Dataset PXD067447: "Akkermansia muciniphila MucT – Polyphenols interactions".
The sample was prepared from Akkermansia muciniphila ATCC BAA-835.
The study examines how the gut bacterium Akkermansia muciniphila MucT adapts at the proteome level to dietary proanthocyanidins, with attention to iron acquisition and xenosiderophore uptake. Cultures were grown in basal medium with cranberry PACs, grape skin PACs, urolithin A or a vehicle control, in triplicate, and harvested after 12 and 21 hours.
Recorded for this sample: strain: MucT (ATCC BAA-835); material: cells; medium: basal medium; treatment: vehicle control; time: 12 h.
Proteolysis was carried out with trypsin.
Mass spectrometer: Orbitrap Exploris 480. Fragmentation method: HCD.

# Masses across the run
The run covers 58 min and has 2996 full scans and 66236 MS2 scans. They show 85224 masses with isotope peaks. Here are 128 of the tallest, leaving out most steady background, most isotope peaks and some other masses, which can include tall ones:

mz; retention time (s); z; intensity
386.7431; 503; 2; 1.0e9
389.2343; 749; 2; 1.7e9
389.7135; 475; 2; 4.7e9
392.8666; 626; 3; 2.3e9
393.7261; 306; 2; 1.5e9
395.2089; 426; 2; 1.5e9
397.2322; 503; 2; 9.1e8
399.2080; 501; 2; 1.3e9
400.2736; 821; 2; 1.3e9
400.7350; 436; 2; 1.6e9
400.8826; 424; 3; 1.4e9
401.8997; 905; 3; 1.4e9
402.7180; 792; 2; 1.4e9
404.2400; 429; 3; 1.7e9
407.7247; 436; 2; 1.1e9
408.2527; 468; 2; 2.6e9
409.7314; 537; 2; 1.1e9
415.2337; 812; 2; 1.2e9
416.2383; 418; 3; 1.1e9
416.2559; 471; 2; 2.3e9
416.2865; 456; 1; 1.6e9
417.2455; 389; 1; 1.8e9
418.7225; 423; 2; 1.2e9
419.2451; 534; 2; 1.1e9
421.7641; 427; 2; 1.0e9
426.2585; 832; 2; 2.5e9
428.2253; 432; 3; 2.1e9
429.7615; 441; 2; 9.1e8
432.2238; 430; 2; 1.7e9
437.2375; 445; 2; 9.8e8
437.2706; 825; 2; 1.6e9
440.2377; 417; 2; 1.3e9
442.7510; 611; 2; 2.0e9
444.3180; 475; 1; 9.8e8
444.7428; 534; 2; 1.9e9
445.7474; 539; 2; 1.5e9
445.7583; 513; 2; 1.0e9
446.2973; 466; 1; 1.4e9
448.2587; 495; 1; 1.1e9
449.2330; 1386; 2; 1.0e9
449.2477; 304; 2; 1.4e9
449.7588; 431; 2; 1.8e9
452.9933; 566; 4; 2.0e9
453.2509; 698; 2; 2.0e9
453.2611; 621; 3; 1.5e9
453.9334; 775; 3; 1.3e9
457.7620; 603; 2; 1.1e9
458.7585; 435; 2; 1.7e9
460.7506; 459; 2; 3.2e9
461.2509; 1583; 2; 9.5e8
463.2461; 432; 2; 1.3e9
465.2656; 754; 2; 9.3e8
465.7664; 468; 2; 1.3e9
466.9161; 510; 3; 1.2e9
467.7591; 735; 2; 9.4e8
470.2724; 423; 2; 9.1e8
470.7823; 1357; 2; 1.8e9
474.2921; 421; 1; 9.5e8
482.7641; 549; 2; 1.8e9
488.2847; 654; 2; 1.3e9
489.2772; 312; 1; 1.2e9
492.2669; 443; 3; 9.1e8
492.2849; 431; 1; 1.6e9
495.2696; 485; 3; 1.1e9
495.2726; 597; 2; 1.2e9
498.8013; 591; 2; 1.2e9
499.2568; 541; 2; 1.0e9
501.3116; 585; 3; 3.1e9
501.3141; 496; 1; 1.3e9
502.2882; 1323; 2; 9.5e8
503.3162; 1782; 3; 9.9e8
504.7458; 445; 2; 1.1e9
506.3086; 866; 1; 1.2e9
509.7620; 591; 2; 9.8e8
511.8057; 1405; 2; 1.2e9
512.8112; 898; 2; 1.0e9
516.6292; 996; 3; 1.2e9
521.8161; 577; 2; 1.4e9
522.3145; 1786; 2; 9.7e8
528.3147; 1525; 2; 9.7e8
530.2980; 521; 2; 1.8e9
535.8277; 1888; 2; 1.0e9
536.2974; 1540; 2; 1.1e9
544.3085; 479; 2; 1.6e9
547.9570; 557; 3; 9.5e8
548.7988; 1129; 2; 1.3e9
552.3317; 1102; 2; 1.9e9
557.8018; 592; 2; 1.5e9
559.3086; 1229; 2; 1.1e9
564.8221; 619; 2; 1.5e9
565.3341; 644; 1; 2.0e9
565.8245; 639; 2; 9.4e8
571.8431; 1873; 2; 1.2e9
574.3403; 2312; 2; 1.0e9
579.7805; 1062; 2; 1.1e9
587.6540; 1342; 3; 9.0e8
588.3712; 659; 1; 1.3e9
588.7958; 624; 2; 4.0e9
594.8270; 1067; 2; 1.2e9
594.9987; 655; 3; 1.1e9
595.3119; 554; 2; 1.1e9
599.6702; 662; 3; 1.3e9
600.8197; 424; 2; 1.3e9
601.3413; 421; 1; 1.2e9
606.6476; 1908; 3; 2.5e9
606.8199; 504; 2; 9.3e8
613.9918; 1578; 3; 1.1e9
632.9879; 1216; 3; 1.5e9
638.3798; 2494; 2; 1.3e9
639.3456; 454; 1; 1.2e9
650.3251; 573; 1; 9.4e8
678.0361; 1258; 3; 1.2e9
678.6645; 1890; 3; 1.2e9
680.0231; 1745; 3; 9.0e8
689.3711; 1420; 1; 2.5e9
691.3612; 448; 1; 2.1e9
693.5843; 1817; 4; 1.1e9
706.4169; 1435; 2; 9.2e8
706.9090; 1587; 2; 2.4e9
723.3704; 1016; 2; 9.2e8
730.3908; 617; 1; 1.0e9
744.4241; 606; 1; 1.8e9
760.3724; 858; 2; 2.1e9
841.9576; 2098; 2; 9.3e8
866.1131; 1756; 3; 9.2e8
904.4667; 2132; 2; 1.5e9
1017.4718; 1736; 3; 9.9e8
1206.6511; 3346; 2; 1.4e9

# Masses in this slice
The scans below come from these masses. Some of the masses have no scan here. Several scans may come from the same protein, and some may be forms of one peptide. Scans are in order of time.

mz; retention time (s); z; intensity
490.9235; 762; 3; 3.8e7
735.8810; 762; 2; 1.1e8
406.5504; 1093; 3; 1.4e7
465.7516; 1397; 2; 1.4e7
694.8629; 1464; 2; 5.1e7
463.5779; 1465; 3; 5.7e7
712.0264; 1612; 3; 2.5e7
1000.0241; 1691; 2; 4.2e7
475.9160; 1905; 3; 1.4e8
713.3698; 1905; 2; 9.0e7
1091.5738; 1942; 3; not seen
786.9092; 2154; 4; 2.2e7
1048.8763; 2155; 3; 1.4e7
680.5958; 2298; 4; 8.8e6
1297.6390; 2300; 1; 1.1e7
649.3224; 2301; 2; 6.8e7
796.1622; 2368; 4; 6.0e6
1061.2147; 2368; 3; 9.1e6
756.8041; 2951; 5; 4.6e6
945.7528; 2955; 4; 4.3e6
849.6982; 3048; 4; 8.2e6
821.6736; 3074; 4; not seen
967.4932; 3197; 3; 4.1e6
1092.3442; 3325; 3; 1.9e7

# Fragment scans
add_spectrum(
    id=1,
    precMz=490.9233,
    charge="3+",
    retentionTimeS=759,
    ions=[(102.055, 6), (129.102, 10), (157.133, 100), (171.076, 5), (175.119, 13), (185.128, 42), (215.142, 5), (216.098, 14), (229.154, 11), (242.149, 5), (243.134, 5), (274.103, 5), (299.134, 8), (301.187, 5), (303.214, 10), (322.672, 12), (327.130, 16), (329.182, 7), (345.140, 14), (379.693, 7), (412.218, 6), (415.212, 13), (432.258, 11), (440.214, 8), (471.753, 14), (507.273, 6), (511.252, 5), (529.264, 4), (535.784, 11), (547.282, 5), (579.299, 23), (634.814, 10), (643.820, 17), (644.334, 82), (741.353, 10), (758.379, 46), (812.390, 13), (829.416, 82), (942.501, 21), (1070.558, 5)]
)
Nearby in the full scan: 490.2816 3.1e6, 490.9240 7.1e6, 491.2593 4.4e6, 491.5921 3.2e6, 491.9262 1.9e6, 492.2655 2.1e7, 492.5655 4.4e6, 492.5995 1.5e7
Best candidate: ALESGAIANPDEKR (99%)
Protein: Glucose-6-phosphate isomerase (pgi, B2UNS2)
Peak labels:
E immonium 102.055
a2 157.133
y1 175.119
b2 185.128
internal SGA 216.098
internal GAI 242.149
internal LE 243.134
internal ESG 274.103
y2 303.214
y5(2+) 322.672
internal NPD 327.130
internal SGAI 329.182
internal ESGA 345.140
y6(2+) 379.693
y7(2+) 415.212
y3 432.258
b5-H2O 440.214
y8(2+) 471.753
y9(2+) 507.273
b6-H2O 511.252
b6 529.264
y10(2+) 535.784
y4 547.282
y11(2+) 579.299
y12-H2O(2+) 634.814
y12(2+) 643.820
y5 644.334
y6-NH3 741.353
y6 758.379
y7-NH3 812.390
y7 829.416
y8 942.501
y10 1070.558

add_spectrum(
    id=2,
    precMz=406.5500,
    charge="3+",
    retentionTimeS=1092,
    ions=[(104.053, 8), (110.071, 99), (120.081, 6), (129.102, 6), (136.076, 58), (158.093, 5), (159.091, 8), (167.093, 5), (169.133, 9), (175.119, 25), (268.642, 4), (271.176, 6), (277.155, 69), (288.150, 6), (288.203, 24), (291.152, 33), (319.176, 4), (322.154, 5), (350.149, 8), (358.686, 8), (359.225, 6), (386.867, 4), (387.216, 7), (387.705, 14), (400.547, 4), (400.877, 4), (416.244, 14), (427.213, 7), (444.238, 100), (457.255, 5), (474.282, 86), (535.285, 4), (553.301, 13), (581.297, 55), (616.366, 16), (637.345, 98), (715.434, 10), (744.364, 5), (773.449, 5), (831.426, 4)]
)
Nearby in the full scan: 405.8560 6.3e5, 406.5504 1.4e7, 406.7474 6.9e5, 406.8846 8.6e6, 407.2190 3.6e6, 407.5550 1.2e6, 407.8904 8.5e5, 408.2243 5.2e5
Best candidate: RMVGHYWLR (99%)
Protein: Glucose-6-phosphate isomerase (pgi, B2UNS2)
Peak labels:
M immonium 104.053
H immonium 110.071
Y immonium 136.076
y1-NH3 158.093
W immonium 159.091
y1 175.119
y2-NH3 271.176
b2 288.150
y2 288.203
b5(2+) 291.152
y4(2+) 319.176
internal YW-CO 322.154
internal YW 350.149
a3 359.225
b3 387.216
y5(2+) 387.705
precursor-H2O(3+) 400.547
precursor-NH3(3+) 400.877
a4 416.244
b4-NH3 427.213
b4 444.238
y3-NH3 457.255
y3 474.282
a5 553.301
b5 581.297
y4 637.345
b6 744.364
y6 831.426

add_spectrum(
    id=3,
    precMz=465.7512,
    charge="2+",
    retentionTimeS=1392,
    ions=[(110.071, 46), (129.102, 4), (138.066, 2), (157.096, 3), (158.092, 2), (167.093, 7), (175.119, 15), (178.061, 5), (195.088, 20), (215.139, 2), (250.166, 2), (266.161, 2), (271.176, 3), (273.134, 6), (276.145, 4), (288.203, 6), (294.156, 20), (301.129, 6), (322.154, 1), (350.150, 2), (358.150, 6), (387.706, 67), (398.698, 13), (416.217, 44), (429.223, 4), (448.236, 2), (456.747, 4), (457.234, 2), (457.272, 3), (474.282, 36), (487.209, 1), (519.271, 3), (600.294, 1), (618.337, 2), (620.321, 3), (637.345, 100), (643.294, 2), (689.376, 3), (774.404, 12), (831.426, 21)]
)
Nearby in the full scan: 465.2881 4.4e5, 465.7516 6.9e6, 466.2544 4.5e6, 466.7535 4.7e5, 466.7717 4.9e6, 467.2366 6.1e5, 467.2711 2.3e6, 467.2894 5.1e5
Relative to scan 2, this peptide measures about 287.14 Da lighter. Recurring here: that scan's y1, y2, y3, y4, y5(2+) and y6. Shifted by that mass: scan 2's b4 to 157.096 (b2 here), b5 to 294.156 (b3 here).
Best candidate: VGHYWLR (99%)
Protein: Glucose-6-phosphate isomerase (pgi, B2UNS2)
Peak labels:
H immonium 110.071
a2 129.102
b2 157.096
y1-NH3 158.092
internal GH-CO 167.093
y1 175.119
internal GH 195.088
a3 266.161
y2-NH3 271.176
internal HY-CO 273.134
b3-H2O 276.145
y2 288.203
b3 294.156
internal HY 301.129
b5(2+) 322.154
internal YW 350.150
internal GHY 358.150
y5(2+) 387.706
y6(2+) 416.217
precursor-H2O(2+) 456.747
precursor-NH3(2+) 457.234
y3 474.282
internal HYW 487.209
internal HYWL 600.294
y4-NH3 620.321
y4 637.345
b5 643.294
y5 774.404
y6 831.426

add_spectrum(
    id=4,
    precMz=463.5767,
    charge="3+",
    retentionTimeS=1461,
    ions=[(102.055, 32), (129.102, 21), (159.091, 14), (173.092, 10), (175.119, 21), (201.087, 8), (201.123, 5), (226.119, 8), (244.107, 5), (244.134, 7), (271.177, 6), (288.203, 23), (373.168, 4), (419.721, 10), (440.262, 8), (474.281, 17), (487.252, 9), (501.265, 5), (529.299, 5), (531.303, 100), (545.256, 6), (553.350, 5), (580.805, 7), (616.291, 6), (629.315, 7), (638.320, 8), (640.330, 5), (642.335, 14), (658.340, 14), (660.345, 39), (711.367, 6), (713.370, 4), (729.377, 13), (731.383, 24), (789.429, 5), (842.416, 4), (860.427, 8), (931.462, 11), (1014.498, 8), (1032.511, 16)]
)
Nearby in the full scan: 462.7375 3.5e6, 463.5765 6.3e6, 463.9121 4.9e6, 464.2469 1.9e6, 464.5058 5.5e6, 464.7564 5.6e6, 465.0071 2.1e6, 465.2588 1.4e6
Best candidate: LDKTAEAEGWLR (99%)
Protein: Glucose-6-phosphate isomerase (pgi, B2UNS2)
Peak labels:
E immonium 102.055
W immonium 159.091
internal TA 173.092
y1 175.119
internal AE 201.087
a2 201.123
internal GW 244.107
y2-NH3 271.177
y2 288.203
y3 474.281
b5 529.299
y4 531.303
y10(2+) 580.805
y11-H2O(2+) 629.315
y11(2+) 638.320
b6-H2O 640.330
y5-H2O 642.335
b6 658.340
y5 660.345
b7-H2O 711.367
y6-H2O 713.370
b7 729.377
y6 731.383
y7-H2O 842.416
y7 860.427
y8 931.462
y9-H2O 1014.498
y9 1032.511

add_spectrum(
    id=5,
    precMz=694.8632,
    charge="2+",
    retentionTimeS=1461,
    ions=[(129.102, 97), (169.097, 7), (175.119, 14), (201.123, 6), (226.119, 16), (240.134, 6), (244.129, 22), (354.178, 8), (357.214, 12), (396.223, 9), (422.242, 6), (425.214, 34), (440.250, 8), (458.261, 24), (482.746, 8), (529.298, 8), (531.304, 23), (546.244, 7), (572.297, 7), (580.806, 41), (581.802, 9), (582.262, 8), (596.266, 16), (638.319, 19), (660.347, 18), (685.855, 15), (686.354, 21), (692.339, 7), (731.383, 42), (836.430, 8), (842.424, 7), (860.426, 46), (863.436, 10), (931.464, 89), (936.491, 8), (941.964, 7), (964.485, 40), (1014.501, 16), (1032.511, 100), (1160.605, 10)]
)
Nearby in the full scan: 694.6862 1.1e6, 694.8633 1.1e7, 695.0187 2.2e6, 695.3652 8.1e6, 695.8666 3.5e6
The same neutral mass as scan 4, at another charge and at about the same time. The peaks in common include scan 4's y4, y5, y6, y7, y8, y9, y10(2+) and y11(2+).
Best candidate: LDKTAEAEGWLR (99%)
Protein: Glucose-6-phosphate isomerase (pgi, B2UNS2)
Peak labels:
y1 175.119
a2 201.123
internal DK 244.129
b3 357.214
b4-H2O 440.250
b4 458.261
b5 529.298
y4 531.304
y10-NH3(2+) 572.297
y10(2+) 580.806
y11(2+) 638.319
y5 660.347
precursor-H2O(2+) 685.855
precursor-NH3(2+) 686.354
y6 731.383
y7 860.426
y8 931.464
y9-H2O 1014.501
y9 1032.511
y10 1160.605

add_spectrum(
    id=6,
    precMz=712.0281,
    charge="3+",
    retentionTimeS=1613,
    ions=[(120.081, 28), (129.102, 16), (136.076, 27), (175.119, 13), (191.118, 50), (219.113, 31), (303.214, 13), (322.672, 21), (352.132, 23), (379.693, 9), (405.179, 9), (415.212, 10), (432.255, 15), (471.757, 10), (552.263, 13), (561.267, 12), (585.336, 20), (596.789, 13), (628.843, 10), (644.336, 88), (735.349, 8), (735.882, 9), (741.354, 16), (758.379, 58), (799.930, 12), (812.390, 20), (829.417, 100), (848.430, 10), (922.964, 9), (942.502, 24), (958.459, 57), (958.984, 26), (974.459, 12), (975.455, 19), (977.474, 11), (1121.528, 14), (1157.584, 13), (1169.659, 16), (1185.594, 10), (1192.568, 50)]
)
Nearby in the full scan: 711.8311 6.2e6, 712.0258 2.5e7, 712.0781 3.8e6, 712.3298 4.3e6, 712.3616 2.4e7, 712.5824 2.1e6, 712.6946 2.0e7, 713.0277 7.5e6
Relative to scan 1, this peptide measures about 663.31 Da heavier. The peaks in common include scan 1's y5, y5(2+), y6, y6(2+), y7, y7(2+), y8 and y8(2+). Shifted by that mass: scan 1's b2 to 848.430 (b8 here), b6 to 1192.568 (b12 here).
Best candidate: AFADMKALESGAIANPDEKR (99%)
Protein: Glucose-6-phosphate isomerase (pgi, B2UNS2)
Peak labels:
F immonium 120.081
y1 175.119
a2 191.118
b2 219.113
y2 303.214
y5(2+) 322.672
y6(2+) 379.693
b4 405.179
y7(2+) 415.212
y3 432.255
y8(2+) 471.757
b11-H2O(2+) 552.263
b11(2+) 561.267
b12(2+) 596.789
y5 644.336
b7 735.349
y14(2+) 735.882
y6-NH3 741.354
y6 758.379
y15(2+) 799.930
y7-NH3 812.390
y7 829.417
b8 848.430
y17(2+) 922.964
y8 942.502
b9 977.474
b11 1121.528
y11 1157.584
b12 1192.568

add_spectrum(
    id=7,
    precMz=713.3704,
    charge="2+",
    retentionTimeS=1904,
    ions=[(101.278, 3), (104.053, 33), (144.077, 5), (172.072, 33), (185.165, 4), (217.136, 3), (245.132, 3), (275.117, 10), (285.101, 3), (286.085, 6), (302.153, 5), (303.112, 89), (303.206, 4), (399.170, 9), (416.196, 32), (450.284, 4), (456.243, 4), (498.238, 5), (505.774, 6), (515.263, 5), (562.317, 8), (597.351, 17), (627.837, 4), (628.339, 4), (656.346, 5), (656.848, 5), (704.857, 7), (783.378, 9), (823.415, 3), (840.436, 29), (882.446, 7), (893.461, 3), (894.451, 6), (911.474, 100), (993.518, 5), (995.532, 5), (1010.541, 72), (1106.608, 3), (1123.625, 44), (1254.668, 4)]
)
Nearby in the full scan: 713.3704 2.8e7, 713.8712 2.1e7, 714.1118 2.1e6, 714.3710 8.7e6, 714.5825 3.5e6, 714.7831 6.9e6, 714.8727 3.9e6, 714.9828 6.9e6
Best candidate: NGMLVAQDFFRK (99%)
Protein: Glucose-6-phosphate isomerase (pgi, B2UNS2)
Peak labels:
M immonium 104.053
a2 144.077
b2 172.072
internal ML-CO 217.136
internal ML 245.132
a3 275.117
b3-H2O 285.101
b3-NH3 286.085
internal GML 302.153
b3 303.112
b4-NH3 399.170
b4 416.196
y3 450.284
y7(2+) 456.243
b5-NH3 498.238
y8(2+) 505.774
b5 515.263
y9(2+) 562.317
y4 597.351
y10(2+) 627.837
y10(2+) 13C 628.339
y11(2+) 656.346
y11(2+) 13C 656.848
precursor-NH3(2+) 704.857
y6-NH3 823.415
y6 840.436
y7-H2O 893.461
y7-NH3 894.451
y7 911.474
y8-NH3 993.518
y8 1010.541
y9-NH3 1106.608
y9 1123.625
y10 1254.668

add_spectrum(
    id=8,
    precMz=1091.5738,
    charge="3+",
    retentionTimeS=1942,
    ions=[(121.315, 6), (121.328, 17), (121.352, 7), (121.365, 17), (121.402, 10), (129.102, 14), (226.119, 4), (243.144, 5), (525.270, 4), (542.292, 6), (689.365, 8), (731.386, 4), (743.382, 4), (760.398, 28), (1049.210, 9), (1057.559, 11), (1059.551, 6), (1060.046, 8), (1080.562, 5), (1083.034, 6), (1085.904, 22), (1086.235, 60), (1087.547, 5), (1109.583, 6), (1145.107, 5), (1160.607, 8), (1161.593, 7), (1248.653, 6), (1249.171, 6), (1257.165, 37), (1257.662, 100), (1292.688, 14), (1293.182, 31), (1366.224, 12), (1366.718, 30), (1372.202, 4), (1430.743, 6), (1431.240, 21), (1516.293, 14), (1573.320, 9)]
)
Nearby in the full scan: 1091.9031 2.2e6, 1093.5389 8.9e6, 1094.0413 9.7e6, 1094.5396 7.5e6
Best candidate: KNGLEFAPQAVAVTGTGSRLDKTAEAEGWLR (90%)
Protein: Glucose-6-phosphate isomerase (pgi, B2UNS2)
Peak labels:
b2-NH3 226.119
b2 243.144
b5-NH3 525.270
b5 542.292
b6 689.365
y6 731.386
b7-NH3 743.382
b7 760.398
y20(2+) 1059.551
y20(2+) 13C 1060.046
precursor-NH3(3+) 1085.904
precursor-NH3(3+) 13C 1086.235
y10 1160.607
y24-NH3(2+) 1248.653
y24(2+) 1257.165
y24(2+) 13C 1257.662
y25(2+) 1292.688
y25(2+) 13C 1293.182
y26(2+) 1366.224
y26(2+) 13C 1366.718
y27(2+) 1430.743

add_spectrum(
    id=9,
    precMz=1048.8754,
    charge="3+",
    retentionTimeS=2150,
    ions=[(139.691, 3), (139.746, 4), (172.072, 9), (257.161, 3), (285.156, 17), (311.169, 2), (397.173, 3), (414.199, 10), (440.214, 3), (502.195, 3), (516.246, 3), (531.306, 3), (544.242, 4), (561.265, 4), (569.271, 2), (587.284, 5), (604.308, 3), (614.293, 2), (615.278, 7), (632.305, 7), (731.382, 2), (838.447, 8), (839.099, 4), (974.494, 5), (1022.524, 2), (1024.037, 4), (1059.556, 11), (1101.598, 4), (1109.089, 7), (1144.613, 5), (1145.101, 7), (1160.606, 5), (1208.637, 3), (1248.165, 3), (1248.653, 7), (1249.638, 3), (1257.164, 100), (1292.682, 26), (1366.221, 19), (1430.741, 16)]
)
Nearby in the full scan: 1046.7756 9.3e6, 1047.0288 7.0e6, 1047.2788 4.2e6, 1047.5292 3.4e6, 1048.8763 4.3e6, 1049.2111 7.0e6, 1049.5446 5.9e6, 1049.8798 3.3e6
Against scan 8, the neutral mass is about 128.10 Da lighter. Recurring here: scan 8's y6, y10, y20(2+), y24(2+), y25(2+), y26(2+) and y27(2+). Moved by the same mass: that scan's b5 to 414.199 (b4 here), b6 to 561.265 (b5 here), b7 to 632.305 (b6 here).
Best candidate: NGLEFAPQAVAVTGTGSRLDKTAEAEGWLR (90%)
Protein: Glucose-6-phosphate isomerase (pgi, B2UNS2)
Peak labels:
b2 172.072
a3 257.161
b3 285.156
b4-NH3 397.173
b4 414.199
y4 531.306
b5-NH3 544.242
b5 561.265
a6 604.308
b6-H2O 614.293
b6-NH3 615.278
b6 632.305
y6 731.382
y18(2+) 974.494
y19(2+) 1024.037
y20(2+) 1059.556
y21(2+) 1109.089
y22(2+) 1144.613
y10 1160.606
y23(2+) 1208.637
y24-H2O(2+) 1248.165
y24-NH3(2+) 1248.653
y24(2+) 1257.164
y25(2+) 1292.682
y26(2+) 1366.221
y27(2+) 1430.741

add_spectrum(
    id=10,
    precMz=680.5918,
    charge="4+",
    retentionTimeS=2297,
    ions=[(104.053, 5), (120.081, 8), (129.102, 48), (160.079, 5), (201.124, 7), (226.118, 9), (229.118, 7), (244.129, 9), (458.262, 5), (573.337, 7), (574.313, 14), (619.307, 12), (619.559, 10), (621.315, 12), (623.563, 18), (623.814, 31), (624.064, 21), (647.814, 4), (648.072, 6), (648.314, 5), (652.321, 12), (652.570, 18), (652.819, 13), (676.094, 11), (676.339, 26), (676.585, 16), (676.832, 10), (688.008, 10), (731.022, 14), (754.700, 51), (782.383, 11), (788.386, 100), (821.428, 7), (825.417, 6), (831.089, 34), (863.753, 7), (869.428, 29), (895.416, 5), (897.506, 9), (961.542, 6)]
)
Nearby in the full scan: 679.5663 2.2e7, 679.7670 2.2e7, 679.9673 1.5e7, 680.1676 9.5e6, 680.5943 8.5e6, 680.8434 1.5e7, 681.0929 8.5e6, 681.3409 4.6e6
Best candidate: LDKTAEAEGWLRRFPMEDWVGGR (90%)
Protein: Glucose-6-phosphate isomerase (pgi, B2UNS2)
Peak labels:
M immonium 104.053
F immonium 120.081
a2 201.124
b2 229.118
internal DK 244.129
b4 458.262
y5 574.313
y15(3+) 621.315
y21(4+) 623.563
y21(4+) 13C 623.814
y21(4+) 13C2 624.064
y22(4+) 652.321
y22(4+) 13C 652.570
y22(4+) 13C2 652.819
precursor-H2O(4+) 676.094
precursor-NH3(4+) 676.339
precursor-NH3(4+) 13C 676.585
precursor-NH3(4+) 13C2 676.832
y17(3+) 688.008
y18(3+) 731.022
y19(3+) 754.700
y20(3+) 788.386
y21(3+) 831.089
y22(3+) 869.428

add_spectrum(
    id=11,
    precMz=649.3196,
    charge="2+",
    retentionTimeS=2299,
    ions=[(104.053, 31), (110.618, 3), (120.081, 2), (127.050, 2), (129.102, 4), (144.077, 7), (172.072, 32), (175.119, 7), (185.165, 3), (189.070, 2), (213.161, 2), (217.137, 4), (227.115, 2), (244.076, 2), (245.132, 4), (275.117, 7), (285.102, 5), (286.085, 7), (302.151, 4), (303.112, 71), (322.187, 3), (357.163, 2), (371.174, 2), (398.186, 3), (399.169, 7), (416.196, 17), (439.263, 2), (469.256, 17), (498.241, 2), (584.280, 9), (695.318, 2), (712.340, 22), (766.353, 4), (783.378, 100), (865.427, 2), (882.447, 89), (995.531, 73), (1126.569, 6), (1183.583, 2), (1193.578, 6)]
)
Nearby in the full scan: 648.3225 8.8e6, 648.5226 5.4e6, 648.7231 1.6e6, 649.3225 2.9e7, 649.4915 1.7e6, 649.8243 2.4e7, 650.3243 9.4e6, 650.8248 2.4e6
Compared with scan 7, the neutral mass is about 128.10 Da lighter. The peaks in common include that scan's b2, b3 and b4. Shifted by that mass: that scan's y3 to 322.187 (y2 here), y4 to 469.256 (y3 here), y6 to 712.340 (y5 here), y7 to 783.378 (y6 here), y8 to 882.447 (y7 here).
Best candidate: NGMLVAQDFFR (99%)
Protein: Glucose-6-phosphate isomerase (pgi, B2UNS2)
Peak labels:
M immonium 104.053
F immonium 120.081
a2 144.077
b2 172.072
y1 175.119
internal LV-CO 185.165
internal GM 189.070
internal LV 213.161
internal ML-CO 217.137
internal ML 245.132
a3 275.117
b3-H2O 285.102
b3-NH3 286.085
internal GML 302.151
b3 303.112
y2 322.187
b4-H2O 398.186
b4-NH3 399.169
b4 416.196
y3 469.256
b5-NH3 498.241
y4 584.280
y5-NH3 695.318
y5 712.340
y6-NH3 766.353
y6 783.378
y7-NH3 865.427
y7 882.447
y8 995.531
y9 1126.569
y10 1183.583

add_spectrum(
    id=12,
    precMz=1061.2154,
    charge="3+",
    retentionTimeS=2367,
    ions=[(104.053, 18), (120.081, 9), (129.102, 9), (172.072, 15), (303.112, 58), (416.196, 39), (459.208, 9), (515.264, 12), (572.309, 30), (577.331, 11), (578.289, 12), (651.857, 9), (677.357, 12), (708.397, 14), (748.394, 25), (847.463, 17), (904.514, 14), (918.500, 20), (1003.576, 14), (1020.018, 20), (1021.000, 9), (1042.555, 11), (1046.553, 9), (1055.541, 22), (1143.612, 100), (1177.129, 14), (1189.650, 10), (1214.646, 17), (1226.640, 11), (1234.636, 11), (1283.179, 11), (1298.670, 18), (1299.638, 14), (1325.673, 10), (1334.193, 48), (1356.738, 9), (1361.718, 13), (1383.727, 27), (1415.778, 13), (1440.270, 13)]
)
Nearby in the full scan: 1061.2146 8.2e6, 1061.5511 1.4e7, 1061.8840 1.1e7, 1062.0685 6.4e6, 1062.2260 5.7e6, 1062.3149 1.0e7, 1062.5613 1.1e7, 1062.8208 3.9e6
Compared with scan 7, the neutral mass is about 1755.90 Da heavier. The peaks in common include that scan's b2, b3, b4 and b5. Shifted by that mass, divided by the ion's charge: scan 7's y7(2+) to 1334.193 (y25(2+) here), y8(2+) to 1383.727 (y26(2+) here), y9(2+) to 1440.270 (y27(2+) here).
Best candidate: NGMLVAQDFFRKNGLEFAPQAVAVTGTGSR (99%)
Protein: Glucose-6-phosphate isomerase (pgi, B2UNS2)
Peak labels:
M immonium 104.053
F immonium 120.081
b2 172.072
b3 303.112
b4 416.196
b5 515.264
y12(2+) 572.309
y6 578.289
y7 677.357
y8 748.394
y9 847.463
y10 918.500
b18(2+) 1020.018
y11 1046.553
precursor-NH3(3+) 1055.541
y12 1143.612
y22(2+) 1177.129
y13 1214.646
y23(2+) 1234.636
y24(2+) 1298.670
y25-NH3(2+) 1325.673
y25(2+) 1334.193
y14 1361.718
y26(2+) 1383.727
y27(2+) 1440.270

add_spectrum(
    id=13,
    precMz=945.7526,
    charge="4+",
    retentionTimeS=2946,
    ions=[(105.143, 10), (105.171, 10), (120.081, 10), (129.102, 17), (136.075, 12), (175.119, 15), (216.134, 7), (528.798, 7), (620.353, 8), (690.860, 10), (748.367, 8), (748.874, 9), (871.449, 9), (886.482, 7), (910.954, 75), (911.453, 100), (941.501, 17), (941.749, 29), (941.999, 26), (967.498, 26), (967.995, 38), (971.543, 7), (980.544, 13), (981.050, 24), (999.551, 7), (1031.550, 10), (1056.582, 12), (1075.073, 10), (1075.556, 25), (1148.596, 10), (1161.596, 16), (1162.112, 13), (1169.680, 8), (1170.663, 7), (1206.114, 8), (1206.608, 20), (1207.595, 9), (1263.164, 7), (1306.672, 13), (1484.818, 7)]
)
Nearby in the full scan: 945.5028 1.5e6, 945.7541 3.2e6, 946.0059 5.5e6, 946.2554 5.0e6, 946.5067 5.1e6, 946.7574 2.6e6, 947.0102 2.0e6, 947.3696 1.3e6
Best candidate: QLVRYPELGISLDFSKLPLDDAFLSSMQGRIDR (90%)
Protein: Glucose-6-phosphate isomerase (pgi, B2UNS2)
Peak labels:
F immonium 120.081
Y immonium 136.075
y1 175.119
internal SK 216.134
b9(2+) 528.798
y12(2+) 690.860
y13(2+) 748.367
y13(2+) 13C 748.874
b7 886.482
y16(2+) 910.954
y16(2+) 13C 911.453
precursor-NH3(4+) 941.501
precursor-NH3(4+) 13C 941.749
precursor-NH3(4+) 13C2 941.999
y17(2+) 967.498
y17(2+) 13C 967.995
b17-H2O(2+) 971.543
b17(2+) 980.544
b17(2+) 13C 981.050
b8 999.551
y18(2+) 1031.550
b9 1056.582
y19(2+) 1075.073
y20(2+) 1148.596
b10 1169.680
y21(2+) 1206.114
y21(2+) 13C 1206.608
b13 1484.818

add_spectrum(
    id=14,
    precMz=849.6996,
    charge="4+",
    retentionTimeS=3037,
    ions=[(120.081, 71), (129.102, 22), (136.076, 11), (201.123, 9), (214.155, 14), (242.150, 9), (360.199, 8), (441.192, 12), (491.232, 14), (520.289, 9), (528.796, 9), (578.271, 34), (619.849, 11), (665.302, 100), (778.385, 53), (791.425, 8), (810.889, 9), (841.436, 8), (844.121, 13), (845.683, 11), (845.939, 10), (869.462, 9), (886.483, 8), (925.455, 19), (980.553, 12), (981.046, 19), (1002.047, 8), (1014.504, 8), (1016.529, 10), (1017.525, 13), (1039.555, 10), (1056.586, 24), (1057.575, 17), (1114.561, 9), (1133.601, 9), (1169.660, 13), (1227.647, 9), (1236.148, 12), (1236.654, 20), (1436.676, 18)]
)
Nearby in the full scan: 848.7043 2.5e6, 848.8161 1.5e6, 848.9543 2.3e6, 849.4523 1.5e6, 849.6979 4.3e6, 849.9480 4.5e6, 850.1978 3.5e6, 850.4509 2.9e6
Relative to scan 13, this peptide measures about 384.21 Da lighter. Shared peaks include scan 13's b7, b9, b9(2+), b10 and b17(2+).
Best candidate: QLVRYPELGISLDFSKLPLDDAFLSSMQGR (90%)
Protein: Glucose-6-phosphate isomerase (pgi, B2UNS2)
Peak labels:
F immonium 120.081
Y immonium 136.076
internal IS 201.123
a2 214.155
b2 242.150
y3 360.199
y4 491.232
b9-NH3(2+) 520.289
b9(2+) 528.796
y5 578.271
b11-H2O(2+) 619.849
y6 665.302
y7 778.385
b7-NH3 869.462
b7 886.483
y8 925.455
b17(2+) 980.553
b9-NH3 1039.555
b9 1056.586
b10 1169.660
b22-NH3(2+) 1227.647
b22(2+) 1236.148
b22(2+) 13C 1236.654
y13 1436.676

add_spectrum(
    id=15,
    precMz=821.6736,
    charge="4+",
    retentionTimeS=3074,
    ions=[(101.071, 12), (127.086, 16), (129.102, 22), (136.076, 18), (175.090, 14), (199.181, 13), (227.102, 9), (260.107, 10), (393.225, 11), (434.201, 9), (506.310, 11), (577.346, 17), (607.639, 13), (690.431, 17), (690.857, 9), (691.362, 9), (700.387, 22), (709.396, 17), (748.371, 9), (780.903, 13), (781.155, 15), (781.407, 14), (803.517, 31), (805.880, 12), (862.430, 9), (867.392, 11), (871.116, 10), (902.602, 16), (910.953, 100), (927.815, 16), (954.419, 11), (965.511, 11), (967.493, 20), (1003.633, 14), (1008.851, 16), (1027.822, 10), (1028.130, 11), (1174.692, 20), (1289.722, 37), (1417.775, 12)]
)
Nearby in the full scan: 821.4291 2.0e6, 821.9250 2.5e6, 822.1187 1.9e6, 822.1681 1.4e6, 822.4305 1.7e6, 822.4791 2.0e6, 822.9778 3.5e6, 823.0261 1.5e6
Against scan 13, the neutral mass is about 496.32 Da lighter. Shared peaks include scan 13's y12(2+), y13(2+), y16(2+) and y17(2+).
Best candidate: YPELGISLDFSKLPLDDAFLSSMQGRIDR (90%)
Protein: Glucose-6-phosphate isomerase (pgi, B2UNS2)
Peak labels:
Q immonium 101.071
Y immonium 136.076
y16(3+) 607.639
y12(2+) 690.857
y12(2+) 13C 691.362
y13(2+) 748.371
y28(4+) 780.903
y28(4+) 13C 781.155
y28(4+) 13C2 781.407
y14(2+) 805.880
y15(2+) 862.430
y23(3+) 871.116
y16(2+) 910.953
y25(3+) 927.815
y26(3+) 965.511
y17(2+) 967.493
Likely co-fragmented peptide: LLQDGNTVLLALFAR, 2+, precursor 822.48. Ions: y3 393.225, y4 506.310, y5 577.346, y6 690.431, y7 803.517, y9 1003.633, y11 1174.692, y12 1289.722, y13 1417.775

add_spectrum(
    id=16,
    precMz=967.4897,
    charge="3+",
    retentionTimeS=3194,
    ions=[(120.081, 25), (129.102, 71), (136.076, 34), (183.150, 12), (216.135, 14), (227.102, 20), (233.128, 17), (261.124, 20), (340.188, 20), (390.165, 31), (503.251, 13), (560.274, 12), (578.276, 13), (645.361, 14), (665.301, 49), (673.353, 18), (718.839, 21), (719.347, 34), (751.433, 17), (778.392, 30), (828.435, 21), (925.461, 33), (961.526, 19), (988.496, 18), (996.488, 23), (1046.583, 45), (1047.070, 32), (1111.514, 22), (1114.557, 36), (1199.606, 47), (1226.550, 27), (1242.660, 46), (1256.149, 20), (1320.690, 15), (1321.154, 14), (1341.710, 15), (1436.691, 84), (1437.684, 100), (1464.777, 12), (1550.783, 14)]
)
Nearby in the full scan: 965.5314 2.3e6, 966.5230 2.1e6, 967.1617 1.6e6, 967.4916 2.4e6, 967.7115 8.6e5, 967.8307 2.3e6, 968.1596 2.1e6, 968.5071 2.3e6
Best candidate: YPELGISLDFSKLPLDDAFLSSMQGR via the M+1 peak (99%)
Protein: Glucose-6-phosphate isomerase (pgi, B2UNS2)
Peak labels:
F immonium 120.081
Y immonium 136.076
internal SK 216.135
internal PE 227.102
a2 233.128
b2 261.124
internal PEL 340.188
b3 390.165
b4 503.251
b5 560.274
y5 578.276
a6 645.361
y6 665.301
b6 673.353
y13(2+) 718.839
y13(2+) 13C 719.347
y7 778.392
y8 925.461
b9 988.496
y9 996.488
y10 1111.514
y11 1226.550
y13 1436.691
y13 13C 1437.684

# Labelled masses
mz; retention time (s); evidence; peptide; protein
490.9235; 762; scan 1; ALESGAIANPDEKR; pgi
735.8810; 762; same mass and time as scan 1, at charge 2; ALESGAIANPDEKR; pgi
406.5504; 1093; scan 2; RMVGHYWLR; pgi
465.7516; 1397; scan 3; VGHYWLR; pgi
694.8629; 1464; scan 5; LDKTAEAEGWLR; pgi
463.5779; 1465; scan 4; LDKTAEAEGWLR; pgi
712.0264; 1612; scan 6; AFADMKALESGAIANPDEKR; pgi
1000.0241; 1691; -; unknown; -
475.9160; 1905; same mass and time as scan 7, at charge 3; NGMLVAQDFFRK; pgi
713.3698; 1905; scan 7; NGMLVAQDFFRK; pgi
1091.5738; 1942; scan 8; KNGLEFAPQAVAVTGTGSRLDKTAEAEGWLR; pgi
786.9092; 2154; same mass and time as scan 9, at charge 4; NGLEFAPQAVAVTGTGSRLDKTAEAEGWLR; pgi
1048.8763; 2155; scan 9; NGLEFAPQAVAVTGTGSRLDKTAEAEGWLR; pgi
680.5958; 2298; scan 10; LDKTAEAEGWLRRFPMEDWVGGR; pgi
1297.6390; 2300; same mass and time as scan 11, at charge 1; NGMLVAQDFFR; pgi
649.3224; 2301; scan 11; NGMLVAQDFFR; pgi
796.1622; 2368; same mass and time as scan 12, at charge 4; NGMLVAQDFFRKNGLEFAPQAVAVTGTGSR; pgi
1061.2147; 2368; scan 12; NGMLVAQDFFRKNGLEFAPQAVAVTGTGSR; pgi
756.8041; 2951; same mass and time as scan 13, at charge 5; QLVRYPELGISLDFSKLPLDDAFLSSMQGRIDR; pgi
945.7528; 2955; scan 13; QLVRYPELGISLDFSKLPLDDAFLSSMQGRIDR; pgi
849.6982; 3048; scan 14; QLVRYPELGISLDFSKLPLDDAFLSSMQGR; pgi
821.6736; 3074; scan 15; YPELGISLDFSKLPLDDAFLSSMQGRIDR; pgi
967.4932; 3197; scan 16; YPELGISLDFSKLPLDDAFLSSMQGR via the M+1 peak; pgi
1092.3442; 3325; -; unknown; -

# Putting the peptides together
- Scans 1, 2, 3, 4, 5, 6, 7, 8, 9, 10, 11, 12, 13, 14, 15 and 16: 15 peptides of Glucose-6-phosphate isomerase (pgi, B2UNS2). These scans cover residues 10-70 and 179-231 of its 515 residues.